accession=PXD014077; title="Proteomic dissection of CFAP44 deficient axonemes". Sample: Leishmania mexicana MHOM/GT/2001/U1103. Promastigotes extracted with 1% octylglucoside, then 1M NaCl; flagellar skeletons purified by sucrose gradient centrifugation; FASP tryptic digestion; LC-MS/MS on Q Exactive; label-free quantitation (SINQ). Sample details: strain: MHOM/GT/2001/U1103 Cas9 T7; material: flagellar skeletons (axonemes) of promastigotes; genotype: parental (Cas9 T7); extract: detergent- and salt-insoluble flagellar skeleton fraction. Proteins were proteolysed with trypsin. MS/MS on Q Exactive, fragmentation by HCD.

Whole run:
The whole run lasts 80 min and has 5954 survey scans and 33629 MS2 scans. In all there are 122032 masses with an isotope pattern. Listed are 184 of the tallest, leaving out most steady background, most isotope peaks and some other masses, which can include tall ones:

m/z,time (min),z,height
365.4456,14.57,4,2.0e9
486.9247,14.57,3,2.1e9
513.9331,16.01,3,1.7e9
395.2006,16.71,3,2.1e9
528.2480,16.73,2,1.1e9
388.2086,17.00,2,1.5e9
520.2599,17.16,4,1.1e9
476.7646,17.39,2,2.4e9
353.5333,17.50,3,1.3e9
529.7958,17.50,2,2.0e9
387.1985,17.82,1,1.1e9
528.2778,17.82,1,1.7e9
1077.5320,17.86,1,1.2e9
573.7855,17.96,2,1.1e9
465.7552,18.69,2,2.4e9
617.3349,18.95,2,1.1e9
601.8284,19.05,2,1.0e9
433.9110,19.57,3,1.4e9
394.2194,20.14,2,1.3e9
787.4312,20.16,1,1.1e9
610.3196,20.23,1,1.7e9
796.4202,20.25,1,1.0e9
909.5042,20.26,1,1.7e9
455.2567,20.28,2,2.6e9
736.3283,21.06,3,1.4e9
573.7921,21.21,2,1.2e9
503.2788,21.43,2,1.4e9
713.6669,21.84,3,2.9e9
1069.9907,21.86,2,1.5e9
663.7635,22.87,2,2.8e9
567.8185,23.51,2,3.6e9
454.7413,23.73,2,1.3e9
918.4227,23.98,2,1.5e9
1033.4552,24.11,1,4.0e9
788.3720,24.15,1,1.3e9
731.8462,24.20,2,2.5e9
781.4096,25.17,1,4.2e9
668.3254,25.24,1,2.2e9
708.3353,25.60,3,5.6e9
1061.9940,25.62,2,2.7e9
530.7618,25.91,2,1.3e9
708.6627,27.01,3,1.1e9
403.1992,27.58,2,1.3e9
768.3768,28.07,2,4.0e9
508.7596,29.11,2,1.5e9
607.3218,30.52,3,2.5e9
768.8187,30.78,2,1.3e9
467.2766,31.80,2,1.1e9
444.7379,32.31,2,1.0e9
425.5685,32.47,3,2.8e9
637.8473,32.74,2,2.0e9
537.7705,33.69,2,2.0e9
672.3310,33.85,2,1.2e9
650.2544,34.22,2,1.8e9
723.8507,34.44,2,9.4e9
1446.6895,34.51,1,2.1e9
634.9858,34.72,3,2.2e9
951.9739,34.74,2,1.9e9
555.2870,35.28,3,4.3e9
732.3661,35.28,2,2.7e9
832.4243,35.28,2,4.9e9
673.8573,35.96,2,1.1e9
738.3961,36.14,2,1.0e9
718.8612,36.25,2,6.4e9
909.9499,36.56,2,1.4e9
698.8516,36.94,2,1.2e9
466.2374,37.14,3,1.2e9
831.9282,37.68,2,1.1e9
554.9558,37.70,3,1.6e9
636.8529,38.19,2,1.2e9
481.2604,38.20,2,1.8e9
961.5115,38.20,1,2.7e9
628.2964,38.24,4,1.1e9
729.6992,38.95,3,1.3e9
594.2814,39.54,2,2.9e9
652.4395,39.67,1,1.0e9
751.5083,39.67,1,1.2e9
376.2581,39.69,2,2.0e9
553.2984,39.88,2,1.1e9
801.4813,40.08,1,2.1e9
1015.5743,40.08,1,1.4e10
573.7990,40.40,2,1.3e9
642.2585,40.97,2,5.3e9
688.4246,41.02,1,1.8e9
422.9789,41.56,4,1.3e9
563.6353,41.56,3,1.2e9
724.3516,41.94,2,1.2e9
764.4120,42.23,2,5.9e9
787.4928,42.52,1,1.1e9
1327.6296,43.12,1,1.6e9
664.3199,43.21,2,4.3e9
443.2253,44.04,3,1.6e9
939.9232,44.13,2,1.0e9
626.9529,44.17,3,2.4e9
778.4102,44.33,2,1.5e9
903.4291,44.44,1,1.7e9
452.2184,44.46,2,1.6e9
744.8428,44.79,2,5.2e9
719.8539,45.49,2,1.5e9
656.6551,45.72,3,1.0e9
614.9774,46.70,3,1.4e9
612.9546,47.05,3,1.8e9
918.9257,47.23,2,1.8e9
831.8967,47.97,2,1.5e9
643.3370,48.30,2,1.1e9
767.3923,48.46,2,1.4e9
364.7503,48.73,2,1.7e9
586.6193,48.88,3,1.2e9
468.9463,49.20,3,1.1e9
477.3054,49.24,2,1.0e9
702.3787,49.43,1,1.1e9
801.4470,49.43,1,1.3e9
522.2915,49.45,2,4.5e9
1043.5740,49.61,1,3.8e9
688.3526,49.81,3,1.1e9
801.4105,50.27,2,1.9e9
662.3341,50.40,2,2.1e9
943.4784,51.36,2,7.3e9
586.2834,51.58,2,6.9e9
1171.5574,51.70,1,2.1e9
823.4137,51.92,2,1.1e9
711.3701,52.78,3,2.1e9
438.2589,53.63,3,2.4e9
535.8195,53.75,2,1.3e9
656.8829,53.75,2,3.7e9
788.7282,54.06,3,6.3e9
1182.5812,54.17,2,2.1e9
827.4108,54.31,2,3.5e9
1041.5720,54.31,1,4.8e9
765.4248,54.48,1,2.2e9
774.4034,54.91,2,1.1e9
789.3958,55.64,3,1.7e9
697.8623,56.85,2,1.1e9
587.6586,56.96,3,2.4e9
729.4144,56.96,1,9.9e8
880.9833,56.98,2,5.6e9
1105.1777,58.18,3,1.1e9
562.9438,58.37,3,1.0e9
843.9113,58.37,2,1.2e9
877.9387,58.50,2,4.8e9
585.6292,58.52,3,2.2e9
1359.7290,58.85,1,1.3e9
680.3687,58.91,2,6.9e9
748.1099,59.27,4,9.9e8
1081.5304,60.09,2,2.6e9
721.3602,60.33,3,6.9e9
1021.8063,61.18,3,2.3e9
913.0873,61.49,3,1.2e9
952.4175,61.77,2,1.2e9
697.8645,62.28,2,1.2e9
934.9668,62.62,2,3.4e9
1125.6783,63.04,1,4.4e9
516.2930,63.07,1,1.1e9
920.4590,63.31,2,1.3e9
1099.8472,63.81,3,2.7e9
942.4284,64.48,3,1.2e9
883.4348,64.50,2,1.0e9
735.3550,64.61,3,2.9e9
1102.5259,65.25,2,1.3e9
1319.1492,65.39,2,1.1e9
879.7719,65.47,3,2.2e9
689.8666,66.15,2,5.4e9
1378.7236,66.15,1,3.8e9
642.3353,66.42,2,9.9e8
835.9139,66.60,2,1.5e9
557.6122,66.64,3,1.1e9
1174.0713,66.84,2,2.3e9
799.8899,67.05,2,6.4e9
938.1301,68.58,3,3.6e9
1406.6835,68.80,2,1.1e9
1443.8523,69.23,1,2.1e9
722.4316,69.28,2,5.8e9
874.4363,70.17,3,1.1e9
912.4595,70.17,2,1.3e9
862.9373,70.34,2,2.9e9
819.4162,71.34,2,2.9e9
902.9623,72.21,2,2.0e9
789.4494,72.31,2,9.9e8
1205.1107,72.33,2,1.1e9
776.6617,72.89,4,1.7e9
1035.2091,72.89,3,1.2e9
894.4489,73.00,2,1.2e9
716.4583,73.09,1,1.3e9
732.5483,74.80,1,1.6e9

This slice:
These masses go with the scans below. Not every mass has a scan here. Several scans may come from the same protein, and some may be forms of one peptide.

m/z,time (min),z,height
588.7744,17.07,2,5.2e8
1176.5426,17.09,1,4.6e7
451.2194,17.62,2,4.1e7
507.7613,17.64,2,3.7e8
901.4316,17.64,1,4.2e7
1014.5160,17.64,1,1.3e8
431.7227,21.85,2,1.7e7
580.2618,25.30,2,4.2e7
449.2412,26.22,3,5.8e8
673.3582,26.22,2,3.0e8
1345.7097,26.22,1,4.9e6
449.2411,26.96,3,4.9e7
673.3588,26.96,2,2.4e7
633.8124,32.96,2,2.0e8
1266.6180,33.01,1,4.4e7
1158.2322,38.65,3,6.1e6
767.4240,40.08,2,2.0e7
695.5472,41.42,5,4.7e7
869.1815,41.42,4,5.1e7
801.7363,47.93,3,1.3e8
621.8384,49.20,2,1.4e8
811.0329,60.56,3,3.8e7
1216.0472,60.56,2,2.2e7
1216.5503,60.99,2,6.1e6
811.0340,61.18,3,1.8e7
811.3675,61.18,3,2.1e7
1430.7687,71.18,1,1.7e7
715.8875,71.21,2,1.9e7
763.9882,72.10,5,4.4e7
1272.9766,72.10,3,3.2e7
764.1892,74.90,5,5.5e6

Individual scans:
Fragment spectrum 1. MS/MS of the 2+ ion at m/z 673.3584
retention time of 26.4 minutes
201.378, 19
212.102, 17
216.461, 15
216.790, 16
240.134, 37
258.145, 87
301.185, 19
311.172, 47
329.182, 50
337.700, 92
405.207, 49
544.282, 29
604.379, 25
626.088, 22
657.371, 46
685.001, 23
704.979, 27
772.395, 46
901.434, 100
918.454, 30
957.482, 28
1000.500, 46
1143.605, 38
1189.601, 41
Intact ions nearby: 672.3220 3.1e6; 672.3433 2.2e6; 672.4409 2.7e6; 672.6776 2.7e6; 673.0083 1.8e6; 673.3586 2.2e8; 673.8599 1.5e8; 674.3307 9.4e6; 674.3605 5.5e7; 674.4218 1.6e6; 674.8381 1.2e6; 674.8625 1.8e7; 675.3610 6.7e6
Identified fragments: b3-H2O = 240.134, b3 = 258.145, a4 = 301.185, b4-H2O = 311.172, b4 = 329.182, y3 = 405.207, y4-NH3 = 544.282, y5-NH3 = 657.371, y6-NH3 = 772.395, y7-NH3 = 901.434, y7 = 918.454, y8-NH3 = 1000.500
Match: VASAVEDLRTER [strong]

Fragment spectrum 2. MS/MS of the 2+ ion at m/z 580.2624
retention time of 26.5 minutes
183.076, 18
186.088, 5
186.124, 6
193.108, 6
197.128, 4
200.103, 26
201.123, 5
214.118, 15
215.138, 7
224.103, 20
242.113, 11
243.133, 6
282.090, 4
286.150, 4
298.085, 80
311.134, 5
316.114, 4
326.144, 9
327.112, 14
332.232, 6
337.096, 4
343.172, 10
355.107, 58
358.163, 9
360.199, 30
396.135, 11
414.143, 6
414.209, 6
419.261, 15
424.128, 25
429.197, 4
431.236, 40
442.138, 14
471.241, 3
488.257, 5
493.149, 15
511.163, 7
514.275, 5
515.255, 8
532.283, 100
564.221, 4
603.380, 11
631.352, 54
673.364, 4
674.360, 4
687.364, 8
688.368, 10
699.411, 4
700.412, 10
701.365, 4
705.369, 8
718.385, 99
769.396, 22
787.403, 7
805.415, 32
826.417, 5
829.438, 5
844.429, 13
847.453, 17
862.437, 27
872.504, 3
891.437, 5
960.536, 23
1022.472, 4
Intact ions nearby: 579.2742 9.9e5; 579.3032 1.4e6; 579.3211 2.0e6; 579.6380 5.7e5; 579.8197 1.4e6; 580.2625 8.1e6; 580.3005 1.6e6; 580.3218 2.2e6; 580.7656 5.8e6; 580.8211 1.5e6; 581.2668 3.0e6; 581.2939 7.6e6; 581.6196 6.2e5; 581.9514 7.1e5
Identified fragments: GQ internal = 186.088, VT internal = 201.123, PGS-H2O internal = 224.103, PGS internal = 242.113, y2-NH3 = 286.150, b3 = 298.085, a4 = 327.112, b4-H2O = 337.096, y3-NH3 = 343.172, b4 = 355.107, y3 = 360.199, a5 = 414.143, y4-NH3 = 414.209, b5-H2O = 424.128, y4 = 431.236, b5 = 442.138, y10-H2O++ = 471.241, b6-H2O = 511.163, y5-H2O = 514.275, y5-NH3 = 515.255, y5 = 532.283, y6 = 631.352, y7 = 718.385, y8-H2O = 787.403, y8 = 805.415, y9-H2O = 844.429, y9 = 862.437
Match: C(pyrocam)GPGSSVTAGQR [moderate]

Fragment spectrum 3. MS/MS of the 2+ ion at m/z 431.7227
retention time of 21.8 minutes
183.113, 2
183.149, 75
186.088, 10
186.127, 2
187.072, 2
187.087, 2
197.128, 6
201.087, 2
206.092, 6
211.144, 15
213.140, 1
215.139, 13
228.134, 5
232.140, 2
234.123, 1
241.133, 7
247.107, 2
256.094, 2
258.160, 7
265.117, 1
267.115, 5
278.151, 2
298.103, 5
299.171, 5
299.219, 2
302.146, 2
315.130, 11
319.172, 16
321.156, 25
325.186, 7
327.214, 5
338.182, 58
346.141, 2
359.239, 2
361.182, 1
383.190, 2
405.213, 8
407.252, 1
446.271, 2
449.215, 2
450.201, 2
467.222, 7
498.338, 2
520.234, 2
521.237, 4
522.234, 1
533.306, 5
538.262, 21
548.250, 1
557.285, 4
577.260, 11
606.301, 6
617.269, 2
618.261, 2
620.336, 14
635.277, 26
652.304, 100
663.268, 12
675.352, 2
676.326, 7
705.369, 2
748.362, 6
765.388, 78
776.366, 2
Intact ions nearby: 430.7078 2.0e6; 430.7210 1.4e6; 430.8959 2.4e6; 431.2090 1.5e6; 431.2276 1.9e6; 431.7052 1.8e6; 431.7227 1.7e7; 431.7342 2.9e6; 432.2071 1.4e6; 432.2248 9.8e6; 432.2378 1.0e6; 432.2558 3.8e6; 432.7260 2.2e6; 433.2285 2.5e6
Identified fragments: a2 = 183.149, NA internal = 186.088, AE internal = 201.087, b2 = 211.144, LN internal = 228.134, LNA internal = 299.171, NAE internal = 315.130, y2-NH3 = 321.156, b3 = 325.186, y2 = 338.182, y3-H2O = 449.215, y3-NH3 = 450.201, y3 = 467.222, y4-NH3 = 521.237, y4 = 538.262, y5-NH3 = 635.277, y5 = 652.304, y6-NH3 = 748.362, y6 = 765.388
Match: PLNAEYR [very strong]

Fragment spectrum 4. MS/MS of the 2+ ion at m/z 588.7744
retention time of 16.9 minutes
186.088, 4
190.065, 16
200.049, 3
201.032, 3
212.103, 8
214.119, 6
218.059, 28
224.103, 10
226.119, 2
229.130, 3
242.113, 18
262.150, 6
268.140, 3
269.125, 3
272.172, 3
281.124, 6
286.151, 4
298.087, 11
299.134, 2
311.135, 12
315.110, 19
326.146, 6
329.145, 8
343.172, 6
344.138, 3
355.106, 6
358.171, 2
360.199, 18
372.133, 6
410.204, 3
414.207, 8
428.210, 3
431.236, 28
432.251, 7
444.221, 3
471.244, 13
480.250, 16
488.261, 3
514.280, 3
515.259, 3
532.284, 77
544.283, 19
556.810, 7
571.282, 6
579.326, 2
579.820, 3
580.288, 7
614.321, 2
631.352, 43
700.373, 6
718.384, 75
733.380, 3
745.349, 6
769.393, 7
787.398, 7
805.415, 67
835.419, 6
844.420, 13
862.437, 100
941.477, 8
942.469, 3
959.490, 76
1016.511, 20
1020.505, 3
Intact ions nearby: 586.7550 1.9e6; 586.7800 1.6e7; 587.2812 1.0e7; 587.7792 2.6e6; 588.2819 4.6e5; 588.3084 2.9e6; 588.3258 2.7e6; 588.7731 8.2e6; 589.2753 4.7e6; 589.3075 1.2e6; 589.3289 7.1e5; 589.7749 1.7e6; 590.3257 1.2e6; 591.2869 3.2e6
Identified fragments: GQ internal = 186.088, a2 = 190.065, b2-H2O = 200.049, GPG internal = 212.103, b2 = 218.059, PGS-H2O internal = 224.103, PGS internal = 242.113, y2-NH3 = 286.151, GPGS internal = 299.134, b3 = 315.110, PGSS internal = 329.145, y3-NH3 = 343.172, a4 = 344.138, TAGQ internal = 358.171, y3 = 360.199, b4 = 372.133, y4-NH3 = 414.207, y4 = 431.236, y10-H2O++ = 471.244, y10++ = 480.250, y5-NH3 = 515.259, y5 = 532.284, y6-NH3 = 614.321, y6 = 631.352, y7-H2O = 700.373, y7 = 718.384, y8-H2O = 787.398, y8 = 805.415, y9-H2O = 844.420, y9 = 862.437, y10-H2O = 941.477, y10-NH3 = 942.469, y10 = 959.490, y11 = 1016.511
Match: C(cam)GPGSSVTAGQR [very strong]

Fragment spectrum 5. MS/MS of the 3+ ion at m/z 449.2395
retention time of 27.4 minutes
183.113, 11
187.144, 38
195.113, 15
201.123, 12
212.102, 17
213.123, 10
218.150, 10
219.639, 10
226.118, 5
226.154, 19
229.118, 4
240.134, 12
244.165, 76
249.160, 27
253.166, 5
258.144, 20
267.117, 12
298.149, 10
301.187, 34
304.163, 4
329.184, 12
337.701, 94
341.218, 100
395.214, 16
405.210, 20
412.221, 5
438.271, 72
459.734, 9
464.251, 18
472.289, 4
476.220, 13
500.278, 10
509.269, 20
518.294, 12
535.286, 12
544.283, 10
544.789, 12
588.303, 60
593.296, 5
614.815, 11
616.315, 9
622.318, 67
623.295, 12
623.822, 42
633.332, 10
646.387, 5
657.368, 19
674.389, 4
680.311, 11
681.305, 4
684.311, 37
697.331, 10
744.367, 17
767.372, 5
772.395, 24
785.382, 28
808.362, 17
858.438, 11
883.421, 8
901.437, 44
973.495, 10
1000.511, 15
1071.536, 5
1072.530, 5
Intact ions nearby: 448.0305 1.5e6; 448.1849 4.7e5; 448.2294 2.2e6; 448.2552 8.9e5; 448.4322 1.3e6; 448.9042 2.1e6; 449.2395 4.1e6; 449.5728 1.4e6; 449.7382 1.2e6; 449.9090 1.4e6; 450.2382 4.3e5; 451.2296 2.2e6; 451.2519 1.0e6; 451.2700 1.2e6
Same neutral mass as scan 1, at another charge. Recurring here: that scan's b3, b4 and y3.
Identified fragments: b3-H2O = 240.134, b3 = 258.144, a4 = 301.187, y2 = 304.163, b4 = 329.184, y5++ = 337.701, y6++ = 395.214, y3 = 405.210, y7++ = 459.734, y8++ = 509.269, y4-NH3 = 544.283, y9++ = 544.789, y10++ = 588.303, y11-H2O++ = 614.815, y11++ = 623.822, y5-NH3 = 657.368, y5 = 674.389, y6-NH3 = 772.395, y7-NH3 = 901.437, y8-NH3 = 1000.511, y9-NH3 = 1071.536, y9-NH3 13C = 1072.530
Match: VASAVEDLRTER [very strong]

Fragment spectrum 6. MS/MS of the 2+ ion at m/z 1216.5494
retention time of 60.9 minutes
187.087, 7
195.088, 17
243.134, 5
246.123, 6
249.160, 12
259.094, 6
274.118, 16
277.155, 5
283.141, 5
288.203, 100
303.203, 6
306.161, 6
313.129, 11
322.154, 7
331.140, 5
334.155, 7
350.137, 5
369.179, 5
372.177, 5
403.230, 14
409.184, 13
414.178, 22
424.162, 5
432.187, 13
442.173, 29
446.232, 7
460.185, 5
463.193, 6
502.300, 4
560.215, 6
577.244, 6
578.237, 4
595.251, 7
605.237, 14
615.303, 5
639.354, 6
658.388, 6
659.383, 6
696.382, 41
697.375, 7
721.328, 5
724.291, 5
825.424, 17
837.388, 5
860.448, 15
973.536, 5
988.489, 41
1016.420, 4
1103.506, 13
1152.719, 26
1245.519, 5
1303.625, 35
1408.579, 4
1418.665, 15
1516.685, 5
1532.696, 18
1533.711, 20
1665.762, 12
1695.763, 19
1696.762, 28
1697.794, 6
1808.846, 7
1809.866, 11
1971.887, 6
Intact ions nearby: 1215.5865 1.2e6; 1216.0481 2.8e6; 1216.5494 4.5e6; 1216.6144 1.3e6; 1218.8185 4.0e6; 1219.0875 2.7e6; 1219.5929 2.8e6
Identified fragments: GH internal = 195.088, SW-CO internal = 246.123, YL-CO internal = 249.160, SW internal = 274.118, YL internal = 277.155, y2 = 288.203, GSW-H2O internal = 313.129, GSW internal = 331.140, YEG internal = 350.137, y3 = 403.230, GHVD internal = 409.184, a4 = 432.187, b4-H2O = 442.173, b4 = 460.185, y4 = 502.300, b5-H2O = 605.237, y5 = 639.354, y6 = 696.382, y7 = 825.424, y8 = 988.489, y9 = 1103.506, y11 = 1303.625, y12 = 1418.665, y13 = 1532.696, y13 13C = 1533.711, y14 = 1695.763, y14 13C = 1696.762, y15 = 1808.846, y16 = 1971.887
Match: EGSWYLYNDSLDYEGHVDLR at M+1 [very strong]

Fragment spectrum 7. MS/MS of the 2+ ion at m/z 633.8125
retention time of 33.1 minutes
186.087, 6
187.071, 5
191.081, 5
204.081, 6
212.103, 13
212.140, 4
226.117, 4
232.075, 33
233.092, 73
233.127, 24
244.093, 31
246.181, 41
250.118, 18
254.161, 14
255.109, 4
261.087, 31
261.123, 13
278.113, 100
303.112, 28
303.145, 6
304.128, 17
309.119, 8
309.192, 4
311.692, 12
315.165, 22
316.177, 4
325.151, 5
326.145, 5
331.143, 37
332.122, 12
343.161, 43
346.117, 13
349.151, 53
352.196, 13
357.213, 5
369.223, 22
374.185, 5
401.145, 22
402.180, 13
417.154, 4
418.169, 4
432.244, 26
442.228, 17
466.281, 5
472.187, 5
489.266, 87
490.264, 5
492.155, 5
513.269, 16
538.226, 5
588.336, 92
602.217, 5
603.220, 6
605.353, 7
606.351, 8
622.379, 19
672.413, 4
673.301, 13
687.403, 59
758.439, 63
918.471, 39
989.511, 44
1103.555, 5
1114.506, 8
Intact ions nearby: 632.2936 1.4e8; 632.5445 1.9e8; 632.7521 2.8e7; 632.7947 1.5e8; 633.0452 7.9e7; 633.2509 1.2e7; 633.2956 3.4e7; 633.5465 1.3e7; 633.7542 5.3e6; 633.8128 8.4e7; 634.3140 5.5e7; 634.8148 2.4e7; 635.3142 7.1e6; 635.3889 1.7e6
Identified fragments: NA internal = 186.087, GE internal = 187.071, AC(cam)-CO internal = 204.081, AC(cam) internal = 232.075, GGE internal = 244.093, y2 = 246.181, a2 = 250.118, b2-NH3 = 261.087, b2 = 278.113, AC(cam)A internal = 303.112, b3-H2O = 331.143, b3-NH3 = 332.122, VGGE internal = 343.161, NAC(cam) internal = 346.117, b3 = 349.151, y3-H2O = 357.213, AC(cam)AV internal = 402.180, NAC(cam)A internal = 417.154, y4 = 432.244, y5 = 489.266, b4-NH3 = 492.155, y6 = 588.336, y7 = 687.403, y8 = 758.439, y9 = 918.471, y10 = 989.511, y11 = 1103.555
Match: YNAC(cam)AVVGGEVK [very strong]

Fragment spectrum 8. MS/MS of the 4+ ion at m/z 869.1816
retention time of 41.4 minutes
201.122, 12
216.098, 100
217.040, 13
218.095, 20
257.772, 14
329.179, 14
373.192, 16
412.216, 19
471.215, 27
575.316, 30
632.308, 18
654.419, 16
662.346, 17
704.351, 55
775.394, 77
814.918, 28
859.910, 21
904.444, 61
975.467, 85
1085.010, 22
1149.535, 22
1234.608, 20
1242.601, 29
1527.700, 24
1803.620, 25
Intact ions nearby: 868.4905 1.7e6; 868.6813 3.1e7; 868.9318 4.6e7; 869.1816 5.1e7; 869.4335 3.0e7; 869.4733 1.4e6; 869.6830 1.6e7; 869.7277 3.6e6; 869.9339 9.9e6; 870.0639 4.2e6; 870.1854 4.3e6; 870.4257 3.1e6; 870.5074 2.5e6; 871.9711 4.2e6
Identified fragments: b2 = 216.098, b3 = 329.179, b4-H2O = 412.216, y5 = 575.316, y6 = 704.351, y7 = 775.394, y8 = 904.444, y9 = 975.467
Match: TNITIKPLNAEYRHEAC(cam)AAANGTAEAETEAVR at M+2 [weak]; alternatively TNITIKPLNAEYRHEAC(cam)AAAN(deam)GTAEAETEAVR at M+1 [very weak]
Either deamidation, or the instrument picked a heavier isotope.

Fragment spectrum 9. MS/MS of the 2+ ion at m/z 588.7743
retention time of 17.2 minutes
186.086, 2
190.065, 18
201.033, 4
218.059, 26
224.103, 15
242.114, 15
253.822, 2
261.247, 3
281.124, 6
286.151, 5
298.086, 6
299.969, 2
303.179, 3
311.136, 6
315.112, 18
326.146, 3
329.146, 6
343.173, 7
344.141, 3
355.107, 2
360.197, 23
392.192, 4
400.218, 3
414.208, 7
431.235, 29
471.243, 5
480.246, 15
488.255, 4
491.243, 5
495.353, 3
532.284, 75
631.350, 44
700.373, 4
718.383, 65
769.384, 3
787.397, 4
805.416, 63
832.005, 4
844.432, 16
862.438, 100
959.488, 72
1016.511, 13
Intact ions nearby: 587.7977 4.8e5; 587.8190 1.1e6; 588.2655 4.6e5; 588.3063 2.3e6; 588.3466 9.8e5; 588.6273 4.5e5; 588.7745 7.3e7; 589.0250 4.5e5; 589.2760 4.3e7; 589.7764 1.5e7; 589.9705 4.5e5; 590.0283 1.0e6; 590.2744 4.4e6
The same precursor as scan 4 and at about the same time. Recurring here: that scan's y5, y6, y7, y8, y9, y10, y10++ and y11.
Identified fragments: GQ internal = 186.086, a2 = 190.065, b2 = 218.059, PGS-H2O internal = 224.103, PGS internal = 242.114, y2-NH3 = 286.151, y2 = 303.179, b3 = 315.112, PGSS internal = 329.146, y3-NH3 = 343.173, y3 = 360.197, y4-NH3 = 414.208, y4 = 431.235, y10-H2O++ = 471.243, y10++ = 480.246, y5 = 532.284, y6 = 631.350, y7-H2O = 700.373, y7 = 718.383, y8-H2O = 787.397, y8 = 805.416, y9-H2O = 844.432, y9 = 862.438, y10 = 959.488, y11 = 1016.511
Match: C(cam)GPGSSVTAGQR [very strong]

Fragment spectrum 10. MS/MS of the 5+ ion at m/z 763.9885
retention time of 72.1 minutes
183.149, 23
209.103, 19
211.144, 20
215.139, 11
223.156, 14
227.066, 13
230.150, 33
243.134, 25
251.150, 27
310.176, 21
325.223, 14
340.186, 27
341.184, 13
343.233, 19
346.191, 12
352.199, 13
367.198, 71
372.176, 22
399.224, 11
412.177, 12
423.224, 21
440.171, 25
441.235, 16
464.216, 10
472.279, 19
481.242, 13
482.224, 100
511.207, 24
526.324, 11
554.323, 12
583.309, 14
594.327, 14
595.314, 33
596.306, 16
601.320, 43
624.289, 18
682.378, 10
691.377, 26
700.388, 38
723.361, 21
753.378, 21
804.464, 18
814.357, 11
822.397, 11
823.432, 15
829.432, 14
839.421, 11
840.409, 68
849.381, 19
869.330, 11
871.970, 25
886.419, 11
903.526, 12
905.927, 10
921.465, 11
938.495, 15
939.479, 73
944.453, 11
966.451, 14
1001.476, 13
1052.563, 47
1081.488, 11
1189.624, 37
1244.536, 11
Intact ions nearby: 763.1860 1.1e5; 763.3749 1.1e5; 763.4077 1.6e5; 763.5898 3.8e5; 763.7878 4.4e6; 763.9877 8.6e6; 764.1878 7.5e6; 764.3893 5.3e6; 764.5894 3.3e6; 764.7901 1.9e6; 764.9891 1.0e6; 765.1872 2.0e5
Identified fragments: PL-CO internal = 183.149, AH internal = 209.103, PL internal = 211.144, TL internal = 215.139, LH-CO internal = 223.156, b2 = 230.150, LE internal = 243.134, LH internal = 251.150, y2 = 310.176, b3-H2O = 325.223, PLE internal = 340.186, b3 = 343.233, TLH internal = 352.199, y3 = 367.198, LEE internal = 372.176, AC(cam)AH internal = 440.171, PLET internal = 441.235, b8-NH3++ = 464.216, b4 = 472.279, ETLH internal = 481.242, y4 = 482.224, b5-H2O = 583.309, y5 = 595.314, b5 = 601.320, b6-H2O = 682.378, PLETLH internal = 691.377, b6 = 700.388, y7 = 753.378, y8-H2O = 822.397, b7 = 829.432, y8 = 840.409, b15++ = 849.381, y16++ = 871.970, b16++ = 905.927, y9-H2O = 921.465, y9 = 939.479, b8 = 944.453, b9 = 1001.476, y10 = 1052.563, y11 = 1189.624
Match: TKLEEVEDGWAC(cam)AHAIVYPLETLHLVSGTIN(deam)GYK at M+1 [strong]

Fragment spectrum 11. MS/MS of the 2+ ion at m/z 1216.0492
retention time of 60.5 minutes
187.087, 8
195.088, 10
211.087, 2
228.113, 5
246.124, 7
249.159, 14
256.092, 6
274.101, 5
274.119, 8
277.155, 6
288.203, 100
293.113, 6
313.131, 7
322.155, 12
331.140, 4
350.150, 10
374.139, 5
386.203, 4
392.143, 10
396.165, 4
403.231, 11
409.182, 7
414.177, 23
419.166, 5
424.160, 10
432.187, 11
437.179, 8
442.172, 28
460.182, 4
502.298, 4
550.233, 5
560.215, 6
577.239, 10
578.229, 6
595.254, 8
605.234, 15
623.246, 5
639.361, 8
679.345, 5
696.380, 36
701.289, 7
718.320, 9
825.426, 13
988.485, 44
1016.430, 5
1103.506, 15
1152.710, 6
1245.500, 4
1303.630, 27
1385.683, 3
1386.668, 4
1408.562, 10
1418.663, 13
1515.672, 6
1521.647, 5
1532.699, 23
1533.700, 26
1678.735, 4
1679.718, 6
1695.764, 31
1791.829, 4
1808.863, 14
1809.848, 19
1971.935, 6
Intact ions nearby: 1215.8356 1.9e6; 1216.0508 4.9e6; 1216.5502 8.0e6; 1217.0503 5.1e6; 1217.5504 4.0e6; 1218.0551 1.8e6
Identified fragments: GH internal = 195.088, SW-CO internal = 246.124, YL-CO internal = 249.159, b3-H2O = 256.092, b3 = 274.101, SW internal = 274.119, YL internal = 277.155, y2 = 288.203, YE internal = 293.113, GSW-H2O internal = 313.131, WY-CO internal = 322.155, GSW internal = 331.140, WY internal = 350.150, y3-NH3 = 386.203, y3 = 403.231, GHVD internal = 409.182, a4 = 432.187, b4-H2O = 442.172, b4 = 460.182, y4 = 502.298, a5 = 595.254, b5-H2O = 605.234, b5 = 623.246, y5 = 639.361, y6-NH3 = 679.345, y6 = 696.380, b6-H2O = 718.320, y7 = 825.426, y8 = 988.485, y9 = 1103.506, y11 = 1303.630, y12 = 1418.663, y13-NH3 = 1515.672, y13 = 1532.699, y13 13C = 1533.700, y14-NH3 = 1678.735, y14 = 1695.764, y15-NH3 = 1791.829, y15 = 1808.863, y16 = 1971.935
Match: EGSWYLYNDSLDYEGHVDLR [very strong]

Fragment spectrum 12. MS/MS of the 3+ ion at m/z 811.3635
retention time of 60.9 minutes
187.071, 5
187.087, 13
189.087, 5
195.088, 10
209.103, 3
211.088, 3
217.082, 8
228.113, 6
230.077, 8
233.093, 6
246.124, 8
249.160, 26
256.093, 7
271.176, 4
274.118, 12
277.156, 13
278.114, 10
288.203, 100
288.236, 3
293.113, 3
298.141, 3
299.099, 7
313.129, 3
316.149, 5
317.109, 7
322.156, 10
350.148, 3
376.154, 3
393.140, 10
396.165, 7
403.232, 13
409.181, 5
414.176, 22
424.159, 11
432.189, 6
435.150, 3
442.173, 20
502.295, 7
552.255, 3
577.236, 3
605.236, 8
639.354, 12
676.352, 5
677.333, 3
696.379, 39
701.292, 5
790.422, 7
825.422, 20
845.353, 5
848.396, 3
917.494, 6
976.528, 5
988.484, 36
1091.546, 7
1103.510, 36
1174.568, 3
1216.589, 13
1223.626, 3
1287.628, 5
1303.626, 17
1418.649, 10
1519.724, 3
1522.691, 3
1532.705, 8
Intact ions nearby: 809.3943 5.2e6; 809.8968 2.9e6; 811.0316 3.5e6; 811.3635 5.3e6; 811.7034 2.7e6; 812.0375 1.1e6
Identified fragments: b2 = 187.071, GH internal = 195.088, ND internal = 230.077, SW-CO internal = 246.124, YL-CO internal = 249.160, b3-H2O = 256.093, y2-NH3 = 271.176, SW internal = 274.118, YL internal = 277.156, YN internal = 278.114, y2 = 288.203, YE internal = 293.113, DSL-H2O internal = 298.141, NDS-H2O internal = 299.099, DSL internal = 316.149, NDS internal = 317.109, WY-CO internal = 322.156, WY internal = 350.148, YND internal = 393.140, y3 = 403.232, GHVD internal = 409.181, b4-H2O = 442.173, y4 = 502.295, y9++ = 552.255, b5-H2O = 605.236, y5 = 639.354, y6 = 696.379, y7 = 825.422, y14++ = 848.396, y8 = 988.484, y9 = 1103.510, y10 = 1216.589, y11 = 1303.626, y12 = 1418.649, y13 = 1532.705
Match: EGSWYLYNDSLDYEGHVDLR at M+1 [strong]

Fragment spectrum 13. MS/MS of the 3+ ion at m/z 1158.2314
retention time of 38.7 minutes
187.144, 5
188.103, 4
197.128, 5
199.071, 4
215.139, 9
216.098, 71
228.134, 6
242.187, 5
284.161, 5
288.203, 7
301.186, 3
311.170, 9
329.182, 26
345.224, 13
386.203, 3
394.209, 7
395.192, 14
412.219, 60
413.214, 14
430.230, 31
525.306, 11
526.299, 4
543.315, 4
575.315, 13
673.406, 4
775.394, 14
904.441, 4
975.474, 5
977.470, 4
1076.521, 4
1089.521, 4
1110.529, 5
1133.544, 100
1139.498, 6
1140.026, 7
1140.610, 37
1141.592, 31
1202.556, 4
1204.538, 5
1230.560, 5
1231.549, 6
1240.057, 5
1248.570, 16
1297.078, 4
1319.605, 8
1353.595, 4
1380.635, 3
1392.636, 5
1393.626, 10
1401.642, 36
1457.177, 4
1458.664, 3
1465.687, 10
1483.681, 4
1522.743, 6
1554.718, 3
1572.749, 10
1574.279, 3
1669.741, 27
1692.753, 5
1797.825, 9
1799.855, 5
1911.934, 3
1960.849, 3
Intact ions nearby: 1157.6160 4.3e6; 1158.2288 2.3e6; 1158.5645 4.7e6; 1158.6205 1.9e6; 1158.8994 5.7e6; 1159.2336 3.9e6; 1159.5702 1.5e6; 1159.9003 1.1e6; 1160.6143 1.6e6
Identified fragments: IT-CO internal = 187.144, a2 = 188.103, IT-H2O internal = 197.128, b2-NH3 = 199.071, IT internal = 215.139, b2 = 216.098, NI internal = 228.134, IK internal = 242.187, a3 = 301.186, b3-H2O = 311.170, b3 = 329.182, y3 = 345.224, b4-H2O = 412.219, b4 = 430.230, b5-H2O = 525.306, b5 = 543.315, y5 = 575.315, y7 = 775.394, y8 = 904.441, y9 = 975.474, y10 = 1076.521, y11 = 1133.544, y12-H2O = 1230.560, y12-NH3 = 1231.549, y12 = 1248.570, y13 = 1319.605, y26-H2O++ = 1392.636, y26++ = 1401.642, y27-NH3++ = 1457.177, y27++ = 1465.687, y29++ = 1572.749, y17 = 1692.753
Match: TNITIKPLNAEYRHEAC(cam)AAAN(deam)GTAEAETEAVR [very strong]

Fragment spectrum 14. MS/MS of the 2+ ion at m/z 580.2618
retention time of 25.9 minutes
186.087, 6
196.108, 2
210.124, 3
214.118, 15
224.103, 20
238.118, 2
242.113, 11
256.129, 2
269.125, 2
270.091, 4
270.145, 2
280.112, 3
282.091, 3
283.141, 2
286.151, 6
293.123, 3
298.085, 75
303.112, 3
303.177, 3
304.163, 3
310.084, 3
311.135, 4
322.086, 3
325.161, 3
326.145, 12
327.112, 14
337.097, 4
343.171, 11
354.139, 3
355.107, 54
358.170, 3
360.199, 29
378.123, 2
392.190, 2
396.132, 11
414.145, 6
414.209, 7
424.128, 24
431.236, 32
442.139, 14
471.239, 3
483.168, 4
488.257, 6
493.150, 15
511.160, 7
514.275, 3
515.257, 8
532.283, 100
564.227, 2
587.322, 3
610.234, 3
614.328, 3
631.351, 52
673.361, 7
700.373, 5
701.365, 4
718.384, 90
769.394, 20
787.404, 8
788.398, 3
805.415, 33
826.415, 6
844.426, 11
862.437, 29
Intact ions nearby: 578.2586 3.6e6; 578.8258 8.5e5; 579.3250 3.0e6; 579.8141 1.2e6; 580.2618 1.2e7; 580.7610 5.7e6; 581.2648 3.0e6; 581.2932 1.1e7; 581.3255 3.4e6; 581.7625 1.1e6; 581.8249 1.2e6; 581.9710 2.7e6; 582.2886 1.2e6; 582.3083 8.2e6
Against scan 9, the neutral mass is about 17.03 Da lighter. Shared peaks include that scan's y2, y3, y4, y5, y6, y7, y8 and y9. Moved by the same mass: that scan's b3 to 298.085.
Identified fragments: GQ internal = 186.087, PGS-H2O internal = 224.103, PGS internal = 242.113, a3 = 270.091, y2-NH3 = 286.151, b3 = 298.085, y2 = 303.177, a4 = 327.112, b4-H2O = 337.097, y3-NH3 = 343.171, b4 = 355.107, TAGQ internal = 358.170, y3 = 360.199, a5 = 414.145, y4-NH3 = 414.209, b5-H2O = 424.128, y4 = 431.236, b5 = 442.139, y10-H2O++ = 471.239, b6-H2O = 511.160, y5-H2O = 514.275, y5-NH3 = 515.257, y5 = 532.283, b7-H2O = 610.234, y6-NH3 = 614.328, y6 = 631.351, y7-H2O = 700.373, y7 = 718.384, y8-H2O = 787.404, y8 = 805.415, y9-H2O = 844.426, y9 = 862.437
Match: C(pyrocam)GPGSSVTAGQR [moderate]

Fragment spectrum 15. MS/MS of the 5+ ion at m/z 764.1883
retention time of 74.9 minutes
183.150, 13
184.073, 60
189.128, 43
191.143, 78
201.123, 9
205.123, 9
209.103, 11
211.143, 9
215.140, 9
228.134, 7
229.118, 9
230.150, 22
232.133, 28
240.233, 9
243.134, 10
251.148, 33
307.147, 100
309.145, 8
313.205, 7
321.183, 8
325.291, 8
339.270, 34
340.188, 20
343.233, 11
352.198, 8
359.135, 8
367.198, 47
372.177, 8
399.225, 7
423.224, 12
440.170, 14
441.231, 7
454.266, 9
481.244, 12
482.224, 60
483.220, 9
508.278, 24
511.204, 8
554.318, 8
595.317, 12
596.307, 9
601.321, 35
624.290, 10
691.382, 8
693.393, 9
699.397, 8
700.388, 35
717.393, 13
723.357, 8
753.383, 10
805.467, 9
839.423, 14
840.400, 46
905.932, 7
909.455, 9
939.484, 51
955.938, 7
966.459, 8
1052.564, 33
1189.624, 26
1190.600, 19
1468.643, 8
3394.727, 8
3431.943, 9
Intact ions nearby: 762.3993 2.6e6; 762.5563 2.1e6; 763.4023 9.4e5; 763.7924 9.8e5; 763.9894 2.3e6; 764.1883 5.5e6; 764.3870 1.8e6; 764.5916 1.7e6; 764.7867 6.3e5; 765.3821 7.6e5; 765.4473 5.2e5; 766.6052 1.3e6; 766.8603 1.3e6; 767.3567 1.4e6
Identified fragments: b2 = 230.150, PLE internal = 340.188, b3 = 343.233, TLH internal = 352.198, DGW internal = 359.135, y3 = 367.198, LEE internal = 372.177, AC(cam)AH internal = 440.170, b4-H2O = 454.266, ETLH internal = 481.244, y4 = 482.224, PLETL internal = 554.318, y5 = 595.317, b5 = 601.321, PLETLH internal = 691.382, b6 = 700.388, y7 = 753.383, y8 = 840.400, b16++ = 905.932, y9 = 939.484, y10 = 1052.564, y11 = 1189.624
Match: TKLEEVEDGWAC(cam)AHAIVYPLETLHLVSGTIN(deam)GYK at M+2 [strong]

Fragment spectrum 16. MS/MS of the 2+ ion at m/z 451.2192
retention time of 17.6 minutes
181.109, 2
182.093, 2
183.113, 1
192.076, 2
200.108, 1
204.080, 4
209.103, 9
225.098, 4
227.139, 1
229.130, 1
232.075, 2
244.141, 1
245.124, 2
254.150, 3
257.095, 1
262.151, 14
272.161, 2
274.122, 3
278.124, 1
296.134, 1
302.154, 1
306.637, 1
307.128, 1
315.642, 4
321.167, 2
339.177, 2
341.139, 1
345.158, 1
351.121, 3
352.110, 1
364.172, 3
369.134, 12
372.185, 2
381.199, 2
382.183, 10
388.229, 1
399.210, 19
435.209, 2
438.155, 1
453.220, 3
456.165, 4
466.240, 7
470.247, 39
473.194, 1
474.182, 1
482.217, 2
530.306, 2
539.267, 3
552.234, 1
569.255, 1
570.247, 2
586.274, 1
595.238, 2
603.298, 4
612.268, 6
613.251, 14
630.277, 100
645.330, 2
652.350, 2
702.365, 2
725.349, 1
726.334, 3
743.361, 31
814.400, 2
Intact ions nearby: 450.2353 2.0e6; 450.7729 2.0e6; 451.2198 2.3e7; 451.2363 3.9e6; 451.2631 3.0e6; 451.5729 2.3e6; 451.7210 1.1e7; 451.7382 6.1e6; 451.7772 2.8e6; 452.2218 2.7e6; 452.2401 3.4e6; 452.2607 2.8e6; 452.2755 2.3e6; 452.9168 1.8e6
Identified fragments: AH-CO internal = 181.109, C(cam)A-CO internal = 204.080, AH internal = 209.103, HS internal = 225.098, C(cam)A internal = 232.075, y2-H2O = 244.141, y2-NH3 = 245.124, b3-H2O = 254.150, y2 = 262.151, b3 = 272.161, IC(cam) internal = 274.122, AHS-H2O internal = 278.124, AHS internal = 296.134, y5-H2O++ = 306.637, y5-NH3++ = 307.128, y5++ = 315.642, AIC(cam) internal = 345.158, C(cam)AH internal = 369.134, y6++ = 372.185, y3-H2O = 381.199, y3-NH3 = 382.183, y3 = 399.210, y4-NH3 = 453.220, C(cam)AHS internal = 456.165, y4 = 470.247, IC(cam)AH internal = 482.217, y5-H2O = 612.268, y5-NH3 = 613.251, y5 = 630.277, y6-H2O = 725.349, y6-NH3 = 726.334, y6 = 743.361, y7 = 814.400
Match: SAIC(cam)AHSR [very strong]

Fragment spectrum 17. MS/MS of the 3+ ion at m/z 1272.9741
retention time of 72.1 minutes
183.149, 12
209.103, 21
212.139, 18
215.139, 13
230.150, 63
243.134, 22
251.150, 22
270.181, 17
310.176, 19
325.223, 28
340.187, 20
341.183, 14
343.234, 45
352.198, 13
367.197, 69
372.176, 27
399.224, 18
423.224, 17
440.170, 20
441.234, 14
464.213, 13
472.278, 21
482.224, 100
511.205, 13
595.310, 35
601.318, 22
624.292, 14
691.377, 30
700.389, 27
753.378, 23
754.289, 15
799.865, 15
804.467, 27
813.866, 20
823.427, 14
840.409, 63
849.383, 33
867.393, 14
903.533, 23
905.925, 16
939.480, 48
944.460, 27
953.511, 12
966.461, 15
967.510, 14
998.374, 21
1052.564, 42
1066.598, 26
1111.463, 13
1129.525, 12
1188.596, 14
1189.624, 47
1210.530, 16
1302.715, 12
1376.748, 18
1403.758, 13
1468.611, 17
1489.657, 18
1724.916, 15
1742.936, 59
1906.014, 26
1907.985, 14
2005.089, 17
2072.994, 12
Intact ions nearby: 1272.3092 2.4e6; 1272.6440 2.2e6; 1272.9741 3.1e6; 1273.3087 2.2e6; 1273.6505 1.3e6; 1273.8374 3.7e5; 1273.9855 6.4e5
Identified fragments: AH internal = 209.103, b2-H2O = 212.139, TL internal = 215.139, b2 = 230.150, LE internal = 243.134, LH internal = 251.150, y2 = 310.176, b3-H2O = 325.223, PLE internal = 340.187, b3 = 343.234, TLH internal = 352.198, y3 = 367.197, LEE internal = 372.176, AC(cam)AH internal = 440.170, PLET internal = 441.234, b8-NH3++ = 464.213, b4 = 472.278, y4 = 482.224, y5 = 595.310, b5 = 601.318, PLETLH internal = 691.377, b6 = 700.389, y7 = 753.378, b14++ = 813.866, y8 = 840.409, b15++ = 849.383, b16++ = 905.925, y9 = 939.480, b8 = 944.460, y17++ = 953.511, y10 = 1052.564, y11 = 1189.624, y12 = 1302.715, y13 = 1403.758, b13 = 1489.657, y16-H2O = 1724.916, y16 = 1742.936, y17 = 1906.014, y18 = 2005.089, b18 = 2072.994
Match: TKLEEVEDGWAC(cam)AHAIVYPLETLHLVSGTIN(deam)GYK at M+2 [strong]

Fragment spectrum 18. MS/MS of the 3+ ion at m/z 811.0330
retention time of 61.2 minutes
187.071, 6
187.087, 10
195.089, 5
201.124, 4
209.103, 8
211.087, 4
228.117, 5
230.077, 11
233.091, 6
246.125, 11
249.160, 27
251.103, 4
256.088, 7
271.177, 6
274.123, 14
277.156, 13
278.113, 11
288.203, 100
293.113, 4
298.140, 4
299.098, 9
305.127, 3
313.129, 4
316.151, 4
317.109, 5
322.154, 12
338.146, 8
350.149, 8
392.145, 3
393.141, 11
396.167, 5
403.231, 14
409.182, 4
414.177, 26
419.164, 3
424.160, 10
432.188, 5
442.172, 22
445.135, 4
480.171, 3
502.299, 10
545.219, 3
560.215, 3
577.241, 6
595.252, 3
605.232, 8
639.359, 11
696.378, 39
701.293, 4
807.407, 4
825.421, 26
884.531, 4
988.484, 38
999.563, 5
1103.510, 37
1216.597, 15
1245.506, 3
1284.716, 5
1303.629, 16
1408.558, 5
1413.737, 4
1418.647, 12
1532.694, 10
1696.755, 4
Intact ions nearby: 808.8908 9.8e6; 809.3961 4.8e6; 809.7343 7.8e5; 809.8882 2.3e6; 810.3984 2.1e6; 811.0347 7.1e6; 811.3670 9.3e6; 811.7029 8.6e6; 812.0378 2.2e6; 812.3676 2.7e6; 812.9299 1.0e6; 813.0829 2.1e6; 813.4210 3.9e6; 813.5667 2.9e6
Same neutral mass as scan 11, at another charge. The peaks in common include scan 11's y5, y6, y7, y8, y9, y11, y12 and y13.
Identified fragments: b2 = 187.071, GH internal = 195.089, SL internal = 201.124, ND internal = 230.077, YL-CO internal = 249.160, y2-NH3 = 271.177, YL internal = 277.156, YN internal = 278.113, y2 = 288.203, YE internal = 293.113, DSL-H2O internal = 298.140, NDS-H2O internal = 299.098, DSL internal = 316.151, NDS internal = 317.109, WY-CO internal = 322.154, WY internal = 350.149, YND internal = 393.141, y3 = 403.231, GHVD internal = 409.182, b4-H2O = 442.172, YNDS internal = 480.171, y4 = 502.299, b5-H2O = 605.232, y5 = 639.359, y6 = 696.378, y7-H2O = 807.407, y7 = 825.421, y8 = 988.484, y9 = 1103.510, y10 = 1216.597, y11 = 1303.629, y12 = 1418.647, y13 = 1532.694
Match: EGSWYLYNDSLDYEGHVDLR [very strong]

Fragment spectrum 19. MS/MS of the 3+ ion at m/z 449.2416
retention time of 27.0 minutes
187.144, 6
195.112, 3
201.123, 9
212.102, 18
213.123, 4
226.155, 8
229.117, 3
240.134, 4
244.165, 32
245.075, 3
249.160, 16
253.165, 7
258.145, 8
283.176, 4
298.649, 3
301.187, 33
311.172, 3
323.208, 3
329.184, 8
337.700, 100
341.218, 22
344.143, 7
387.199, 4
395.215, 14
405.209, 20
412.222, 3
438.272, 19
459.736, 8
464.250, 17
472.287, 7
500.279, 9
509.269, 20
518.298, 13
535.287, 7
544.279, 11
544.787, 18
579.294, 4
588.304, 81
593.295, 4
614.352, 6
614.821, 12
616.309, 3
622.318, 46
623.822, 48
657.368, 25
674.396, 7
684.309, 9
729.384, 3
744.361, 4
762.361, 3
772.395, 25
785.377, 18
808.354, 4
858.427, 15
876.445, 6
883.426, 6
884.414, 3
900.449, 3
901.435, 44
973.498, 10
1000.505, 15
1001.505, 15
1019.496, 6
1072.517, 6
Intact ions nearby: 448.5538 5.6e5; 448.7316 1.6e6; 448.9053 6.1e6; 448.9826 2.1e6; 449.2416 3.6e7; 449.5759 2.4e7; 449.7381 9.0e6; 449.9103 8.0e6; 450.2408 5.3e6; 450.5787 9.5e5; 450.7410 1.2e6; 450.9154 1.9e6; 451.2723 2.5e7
The same neutral mass as scan 1, in a different charge state. Shared peaks include that scan's b3, b4 and y3.
Identified fragments: VE-CO internal = 201.123, VE internal = 229.117, b3-H2O = 240.134, ED internal = 245.075, b3 = 258.145, a4 = 301.187, b4-H2O = 311.172, b4 = 329.184, y5++ = 337.700, VED internal = 344.143, y3-H2O = 387.199, y6++ = 395.215, y3 = 405.209, y7++ = 459.736, LRTE internal = 500.279, y8++ = 509.269, y4-NH3 = 544.279, y9++ = 544.787, y10-H2O++ = 579.294, y10++ = 588.304, y11-H2O++ = 614.821, y11++ = 623.822, y5-NH3 = 657.368, y5 = 674.396, y6-NH3 = 772.395, y7-H2O = 900.449, y7-NH3 = 901.435, y8-NH3 = 1000.505, y8-NH3 13C = 1001.505
Match: VASAVEDLRTER [very strong]

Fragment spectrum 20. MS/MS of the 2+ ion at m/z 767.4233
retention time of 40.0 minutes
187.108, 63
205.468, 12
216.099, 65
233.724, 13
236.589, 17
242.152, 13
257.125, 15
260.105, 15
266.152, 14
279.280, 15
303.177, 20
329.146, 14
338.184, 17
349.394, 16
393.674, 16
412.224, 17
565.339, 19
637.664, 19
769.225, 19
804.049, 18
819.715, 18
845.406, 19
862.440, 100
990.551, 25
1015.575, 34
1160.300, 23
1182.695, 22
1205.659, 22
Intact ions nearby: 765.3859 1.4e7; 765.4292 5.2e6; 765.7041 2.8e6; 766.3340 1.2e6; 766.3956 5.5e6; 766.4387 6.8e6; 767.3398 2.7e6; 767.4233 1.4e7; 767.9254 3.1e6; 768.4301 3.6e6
Identified fragments: b2 = 216.099, y2 = 338.184, b4-H2O = 412.224, y7-NH3 = 845.406, y7 = 862.440, y8 = 990.551
Match: TNITIKPLNAEYR at M+1 [moderate]

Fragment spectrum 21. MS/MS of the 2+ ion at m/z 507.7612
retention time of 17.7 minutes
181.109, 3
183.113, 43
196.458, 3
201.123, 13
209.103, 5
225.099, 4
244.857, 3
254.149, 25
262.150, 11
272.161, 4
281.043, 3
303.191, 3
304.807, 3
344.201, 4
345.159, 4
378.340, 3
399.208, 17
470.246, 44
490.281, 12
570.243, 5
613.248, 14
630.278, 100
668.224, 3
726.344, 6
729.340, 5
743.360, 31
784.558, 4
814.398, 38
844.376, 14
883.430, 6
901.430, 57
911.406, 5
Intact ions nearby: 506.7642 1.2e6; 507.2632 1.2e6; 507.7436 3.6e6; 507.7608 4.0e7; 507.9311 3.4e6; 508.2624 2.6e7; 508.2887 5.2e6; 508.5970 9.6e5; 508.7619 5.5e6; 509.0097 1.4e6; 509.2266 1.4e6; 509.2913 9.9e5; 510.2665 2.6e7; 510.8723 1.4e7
Compared with scan 16, the neutral mass is about 113.08 Da heavier. The two peak together, so the shorter may have broken off the longer in the ion source. Recurring here: scan 16's y2, y3, y4, y5, y6 and y7.
Identified fragments: AH-CO internal = 181.109, b2-H2O = 183.113, b2 = 201.123, AH internal = 209.103, HS internal = 225.099, b3-H2O = 254.149, y2 = 262.150, b3 = 272.161, AIC(cam) internal = 345.159, y3 = 399.208, y4 = 470.246, y5-NH3 = 613.248, y5 = 630.278, y6 = 743.360, y7 = 814.398, y8 = 901.430
Match: ISAIC(cam)AHSR [very strong]

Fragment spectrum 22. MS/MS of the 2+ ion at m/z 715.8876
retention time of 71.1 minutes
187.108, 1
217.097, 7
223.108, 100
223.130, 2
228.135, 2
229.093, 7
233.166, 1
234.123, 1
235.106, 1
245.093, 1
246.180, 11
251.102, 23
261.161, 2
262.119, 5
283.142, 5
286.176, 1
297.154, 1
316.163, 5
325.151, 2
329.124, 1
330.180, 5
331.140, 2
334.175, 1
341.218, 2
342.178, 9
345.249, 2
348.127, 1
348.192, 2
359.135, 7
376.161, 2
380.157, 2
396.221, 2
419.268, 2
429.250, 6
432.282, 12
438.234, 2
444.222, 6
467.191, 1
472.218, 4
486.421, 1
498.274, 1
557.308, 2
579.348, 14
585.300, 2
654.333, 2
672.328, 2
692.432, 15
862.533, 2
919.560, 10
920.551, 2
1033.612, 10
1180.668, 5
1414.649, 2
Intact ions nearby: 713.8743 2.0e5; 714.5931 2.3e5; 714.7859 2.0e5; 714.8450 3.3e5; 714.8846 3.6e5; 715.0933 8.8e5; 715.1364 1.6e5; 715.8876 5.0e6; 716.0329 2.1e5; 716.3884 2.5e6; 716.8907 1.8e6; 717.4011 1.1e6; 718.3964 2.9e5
Identified fragments: SV internal = 187.108, FS-H2O internal = 217.097, a2 = 223.108, GGI internal = 228.135, NGG internal = 229.093, IF-CO internal = 233.166, FN-CO internal = 234.123, FS internal = 235.106, y2 = 246.180, b2 = 251.102, IF internal = 261.161, FN internal = 262.119, SVV internal = 286.176, FSV-H2O internal = 316.163, IFS-H2O internal = 330.180, FSV internal = 334.175, GGII internal = 341.218, NGGI internal = 342.178, y3 = 345.249, IFS internal = 348.192, FNGG internal = 376.161, b3-H2O = 380.157, y4 = 432.282, y5 = 579.348, y6 = 692.432, y8 = 862.533, y9 = 919.560, y11 = 1180.668
Match: SYFNGGIIFSVVK [very strong]

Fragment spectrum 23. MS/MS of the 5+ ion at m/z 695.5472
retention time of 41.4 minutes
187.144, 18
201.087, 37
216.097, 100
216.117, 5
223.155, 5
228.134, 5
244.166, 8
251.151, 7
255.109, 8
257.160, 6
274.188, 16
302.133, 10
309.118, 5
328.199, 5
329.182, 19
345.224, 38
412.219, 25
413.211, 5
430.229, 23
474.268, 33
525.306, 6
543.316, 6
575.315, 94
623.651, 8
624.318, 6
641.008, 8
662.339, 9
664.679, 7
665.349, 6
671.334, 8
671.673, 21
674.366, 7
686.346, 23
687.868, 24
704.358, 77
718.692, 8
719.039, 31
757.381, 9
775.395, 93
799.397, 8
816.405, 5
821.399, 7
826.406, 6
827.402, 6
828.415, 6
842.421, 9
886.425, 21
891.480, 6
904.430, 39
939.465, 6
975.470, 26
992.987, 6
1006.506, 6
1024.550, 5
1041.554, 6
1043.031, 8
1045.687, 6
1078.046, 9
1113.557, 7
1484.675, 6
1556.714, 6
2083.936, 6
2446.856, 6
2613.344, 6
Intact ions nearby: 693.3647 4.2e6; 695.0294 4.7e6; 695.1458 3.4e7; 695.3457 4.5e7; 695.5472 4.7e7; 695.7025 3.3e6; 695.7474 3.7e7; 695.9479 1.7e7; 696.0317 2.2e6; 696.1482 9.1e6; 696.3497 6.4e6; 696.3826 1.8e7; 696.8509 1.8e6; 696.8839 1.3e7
Identified fragments: AE internal = 201.087, b2 = 216.097, NI internal = 228.134, y2-NH3 = 257.160, y2 = 274.188, TAE internal = 302.133, y3-NH3 = 328.199, b3 = 329.182, y3 = 345.224, b4-H2O = 412.219, b4 = 430.229, y4 = 474.268, b5-H2O = 525.306, b5 = 543.316, y5 = 575.315, b17+++ = 671.334, b17+++ 13C = 671.673, y6-H2O = 686.346, y6 = 704.358, b19+++ = 718.692, y7-H2O = 757.381, y7 = 775.395, b22+++ = 799.397, y8-H2O = 886.425, y8 = 904.430, y9 = 975.470, b17++ = 1006.506
Match: TNITIKPLNAEYRHEAC(cam)AAANGTAEAETEAVR at M+2 [moderate]; alternatively TNITIKPLNAEYRHEAC(cam)AAAN(deam)GTAEAETEAVR at M+1 [very weak]; alternatively TNITIKPLN(deam)AEYRHEAC(cam)AAANGTAEAETEAVR at M+1 [very weak]
Either deamidation, or the instrument picked a heavier isotope.

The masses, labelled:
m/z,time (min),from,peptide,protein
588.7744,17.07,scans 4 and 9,C(cam)GPGSSVTAGQR,Calpain catalytic domain-containing protein (E8NHG6)
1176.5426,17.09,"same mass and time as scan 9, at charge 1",C(cam)GPGSSVTAGQR,Calpain catalytic domain-containing protein (E8NHG6)
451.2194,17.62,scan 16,SAIC(cam)AHSR,Calpain catalytic domain-containing protein (E8NHG6)
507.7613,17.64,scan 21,ISAIC(cam)AHSR,Calpain catalytic domain-containing protein (E8NHG6)
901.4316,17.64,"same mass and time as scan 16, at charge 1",SAIC(cam)AHSR,Calpain catalytic domain-containing protein (E8NHG6)
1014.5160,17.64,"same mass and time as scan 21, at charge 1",ISAIC(cam)AHSR,Calpain catalytic domain-containing protein (E8NHG6)
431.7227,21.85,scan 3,PLNAEYR,Calpain catalytic domain-containing protein (E8NHG6)
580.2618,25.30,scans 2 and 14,C(pyrocam)GPGSSVTAGQR (uncertain),"Calpain catalytic domain-containing protein (E8NHG6), if the peptide is right"
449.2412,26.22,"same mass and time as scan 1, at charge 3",VASAVEDLRTER,Calpain catalytic domain-containing protein (E8NHG6)
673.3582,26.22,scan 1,VASAVEDLRTER,Calpain catalytic domain-containing protein (E8NHG6)
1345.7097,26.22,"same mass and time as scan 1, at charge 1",VASAVEDLRTER,Calpain catalytic domain-containing protein (E8NHG6)
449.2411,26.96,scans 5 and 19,VASAVEDLRTER,Calpain catalytic domain-containing protein (E8NHG6)
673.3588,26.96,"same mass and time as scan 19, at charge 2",VASAVEDLRTER,Calpain catalytic domain-containing protein (E8NHG6)
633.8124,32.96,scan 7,YNAC(cam)AVVGGEVK,Calpain catalytic domain-containing protein (E8NHG6)
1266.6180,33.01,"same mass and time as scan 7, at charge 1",YNAC(cam)AVVGGEVK,Calpain catalytic domain-containing protein (E8NHG6)
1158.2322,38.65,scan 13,TNITIKPLNAEYRHEAC(cam)AAAN(deam)GTAEAETEAVR,Calpain catalytic domain-containing protein (E8NHG6)
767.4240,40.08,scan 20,TNITIKPLNAEYR at M+1 (uncertain),"Calpain catalytic domain-containing protein (E8NHG6), if the peptide is right"
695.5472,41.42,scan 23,TNITIKPLNAEYRHEAC(cam)AAANGTAEAETEAVR at M+2 (uncertain),Calpain catalytic domain-containing protein (E8NHG6)
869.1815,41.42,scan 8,TNITIKPLNAEYRHEAC(cam)AAANGTAEAETEAVR at M+2 (only a guess),"Calpain catalytic domain-containing protein (E8NHG6), if the peptide is right"
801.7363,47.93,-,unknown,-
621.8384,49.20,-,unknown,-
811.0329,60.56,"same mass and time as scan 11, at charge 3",EGSWYLYNDSLDYEGHVDLR,Calpain catalytic domain-containing protein (E8NHG6)
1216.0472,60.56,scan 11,EGSWYLYNDSLDYEGHVDLR,Calpain catalytic domain-containing protein (E8NHG6)
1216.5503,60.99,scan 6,EGSWYLYNDSLDYEGHVDLR at M+1,Calpain catalytic domain-containing protein (E8NHG6)
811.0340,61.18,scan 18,EGSWYLYNDSLDYEGHVDLR,Calpain catalytic domain-containing protein (E8NHG6)
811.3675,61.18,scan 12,EGSWYLYNDSLDYEGHVDLR at M+1,Calpain catalytic domain-containing protein (E8NHG6)
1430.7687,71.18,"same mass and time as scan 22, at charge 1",SYFNGGIIFSVVK,Calpain catalytic domain-containing protein (E8NHG6)
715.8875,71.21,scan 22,SYFNGGIIFSVVK,Calpain catalytic domain-containing protein (E8NHG6)
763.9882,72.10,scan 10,TKLEEVEDGWAC(cam)AHAIVYPLETLHLVSGTIN(deam)GYK at M+1,Calpain catalytic domain-containing protein (E8NHG6)
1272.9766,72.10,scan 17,TKLEEVEDGWAC(cam)AHAIVYPLETLHLVSGTIN(deam)GYK at M+2,Calpain catalytic domain-containing protein (E8NHG6)
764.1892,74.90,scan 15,TKLEEVEDGWAC(cam)AHAIVYPLETLHLVSGTIN(deam)GYK at M+2,Calpain catalytic domain-containing protein (E8NHG6)

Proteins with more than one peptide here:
- Scans 1, 3, 4, 5, 6, 7, 9, 10, 11, 12, 13, 15, 16, 17, 18, 19, 21, 22 and 23: 10 peptides of Calpain catalytic domain-containing protein (LmxM_30_0440_1, E8NHG6). These scans cover residues 44-64 and 70-192 of its 724 residues. Scans 2, 8, 14 and 20 may belong here too.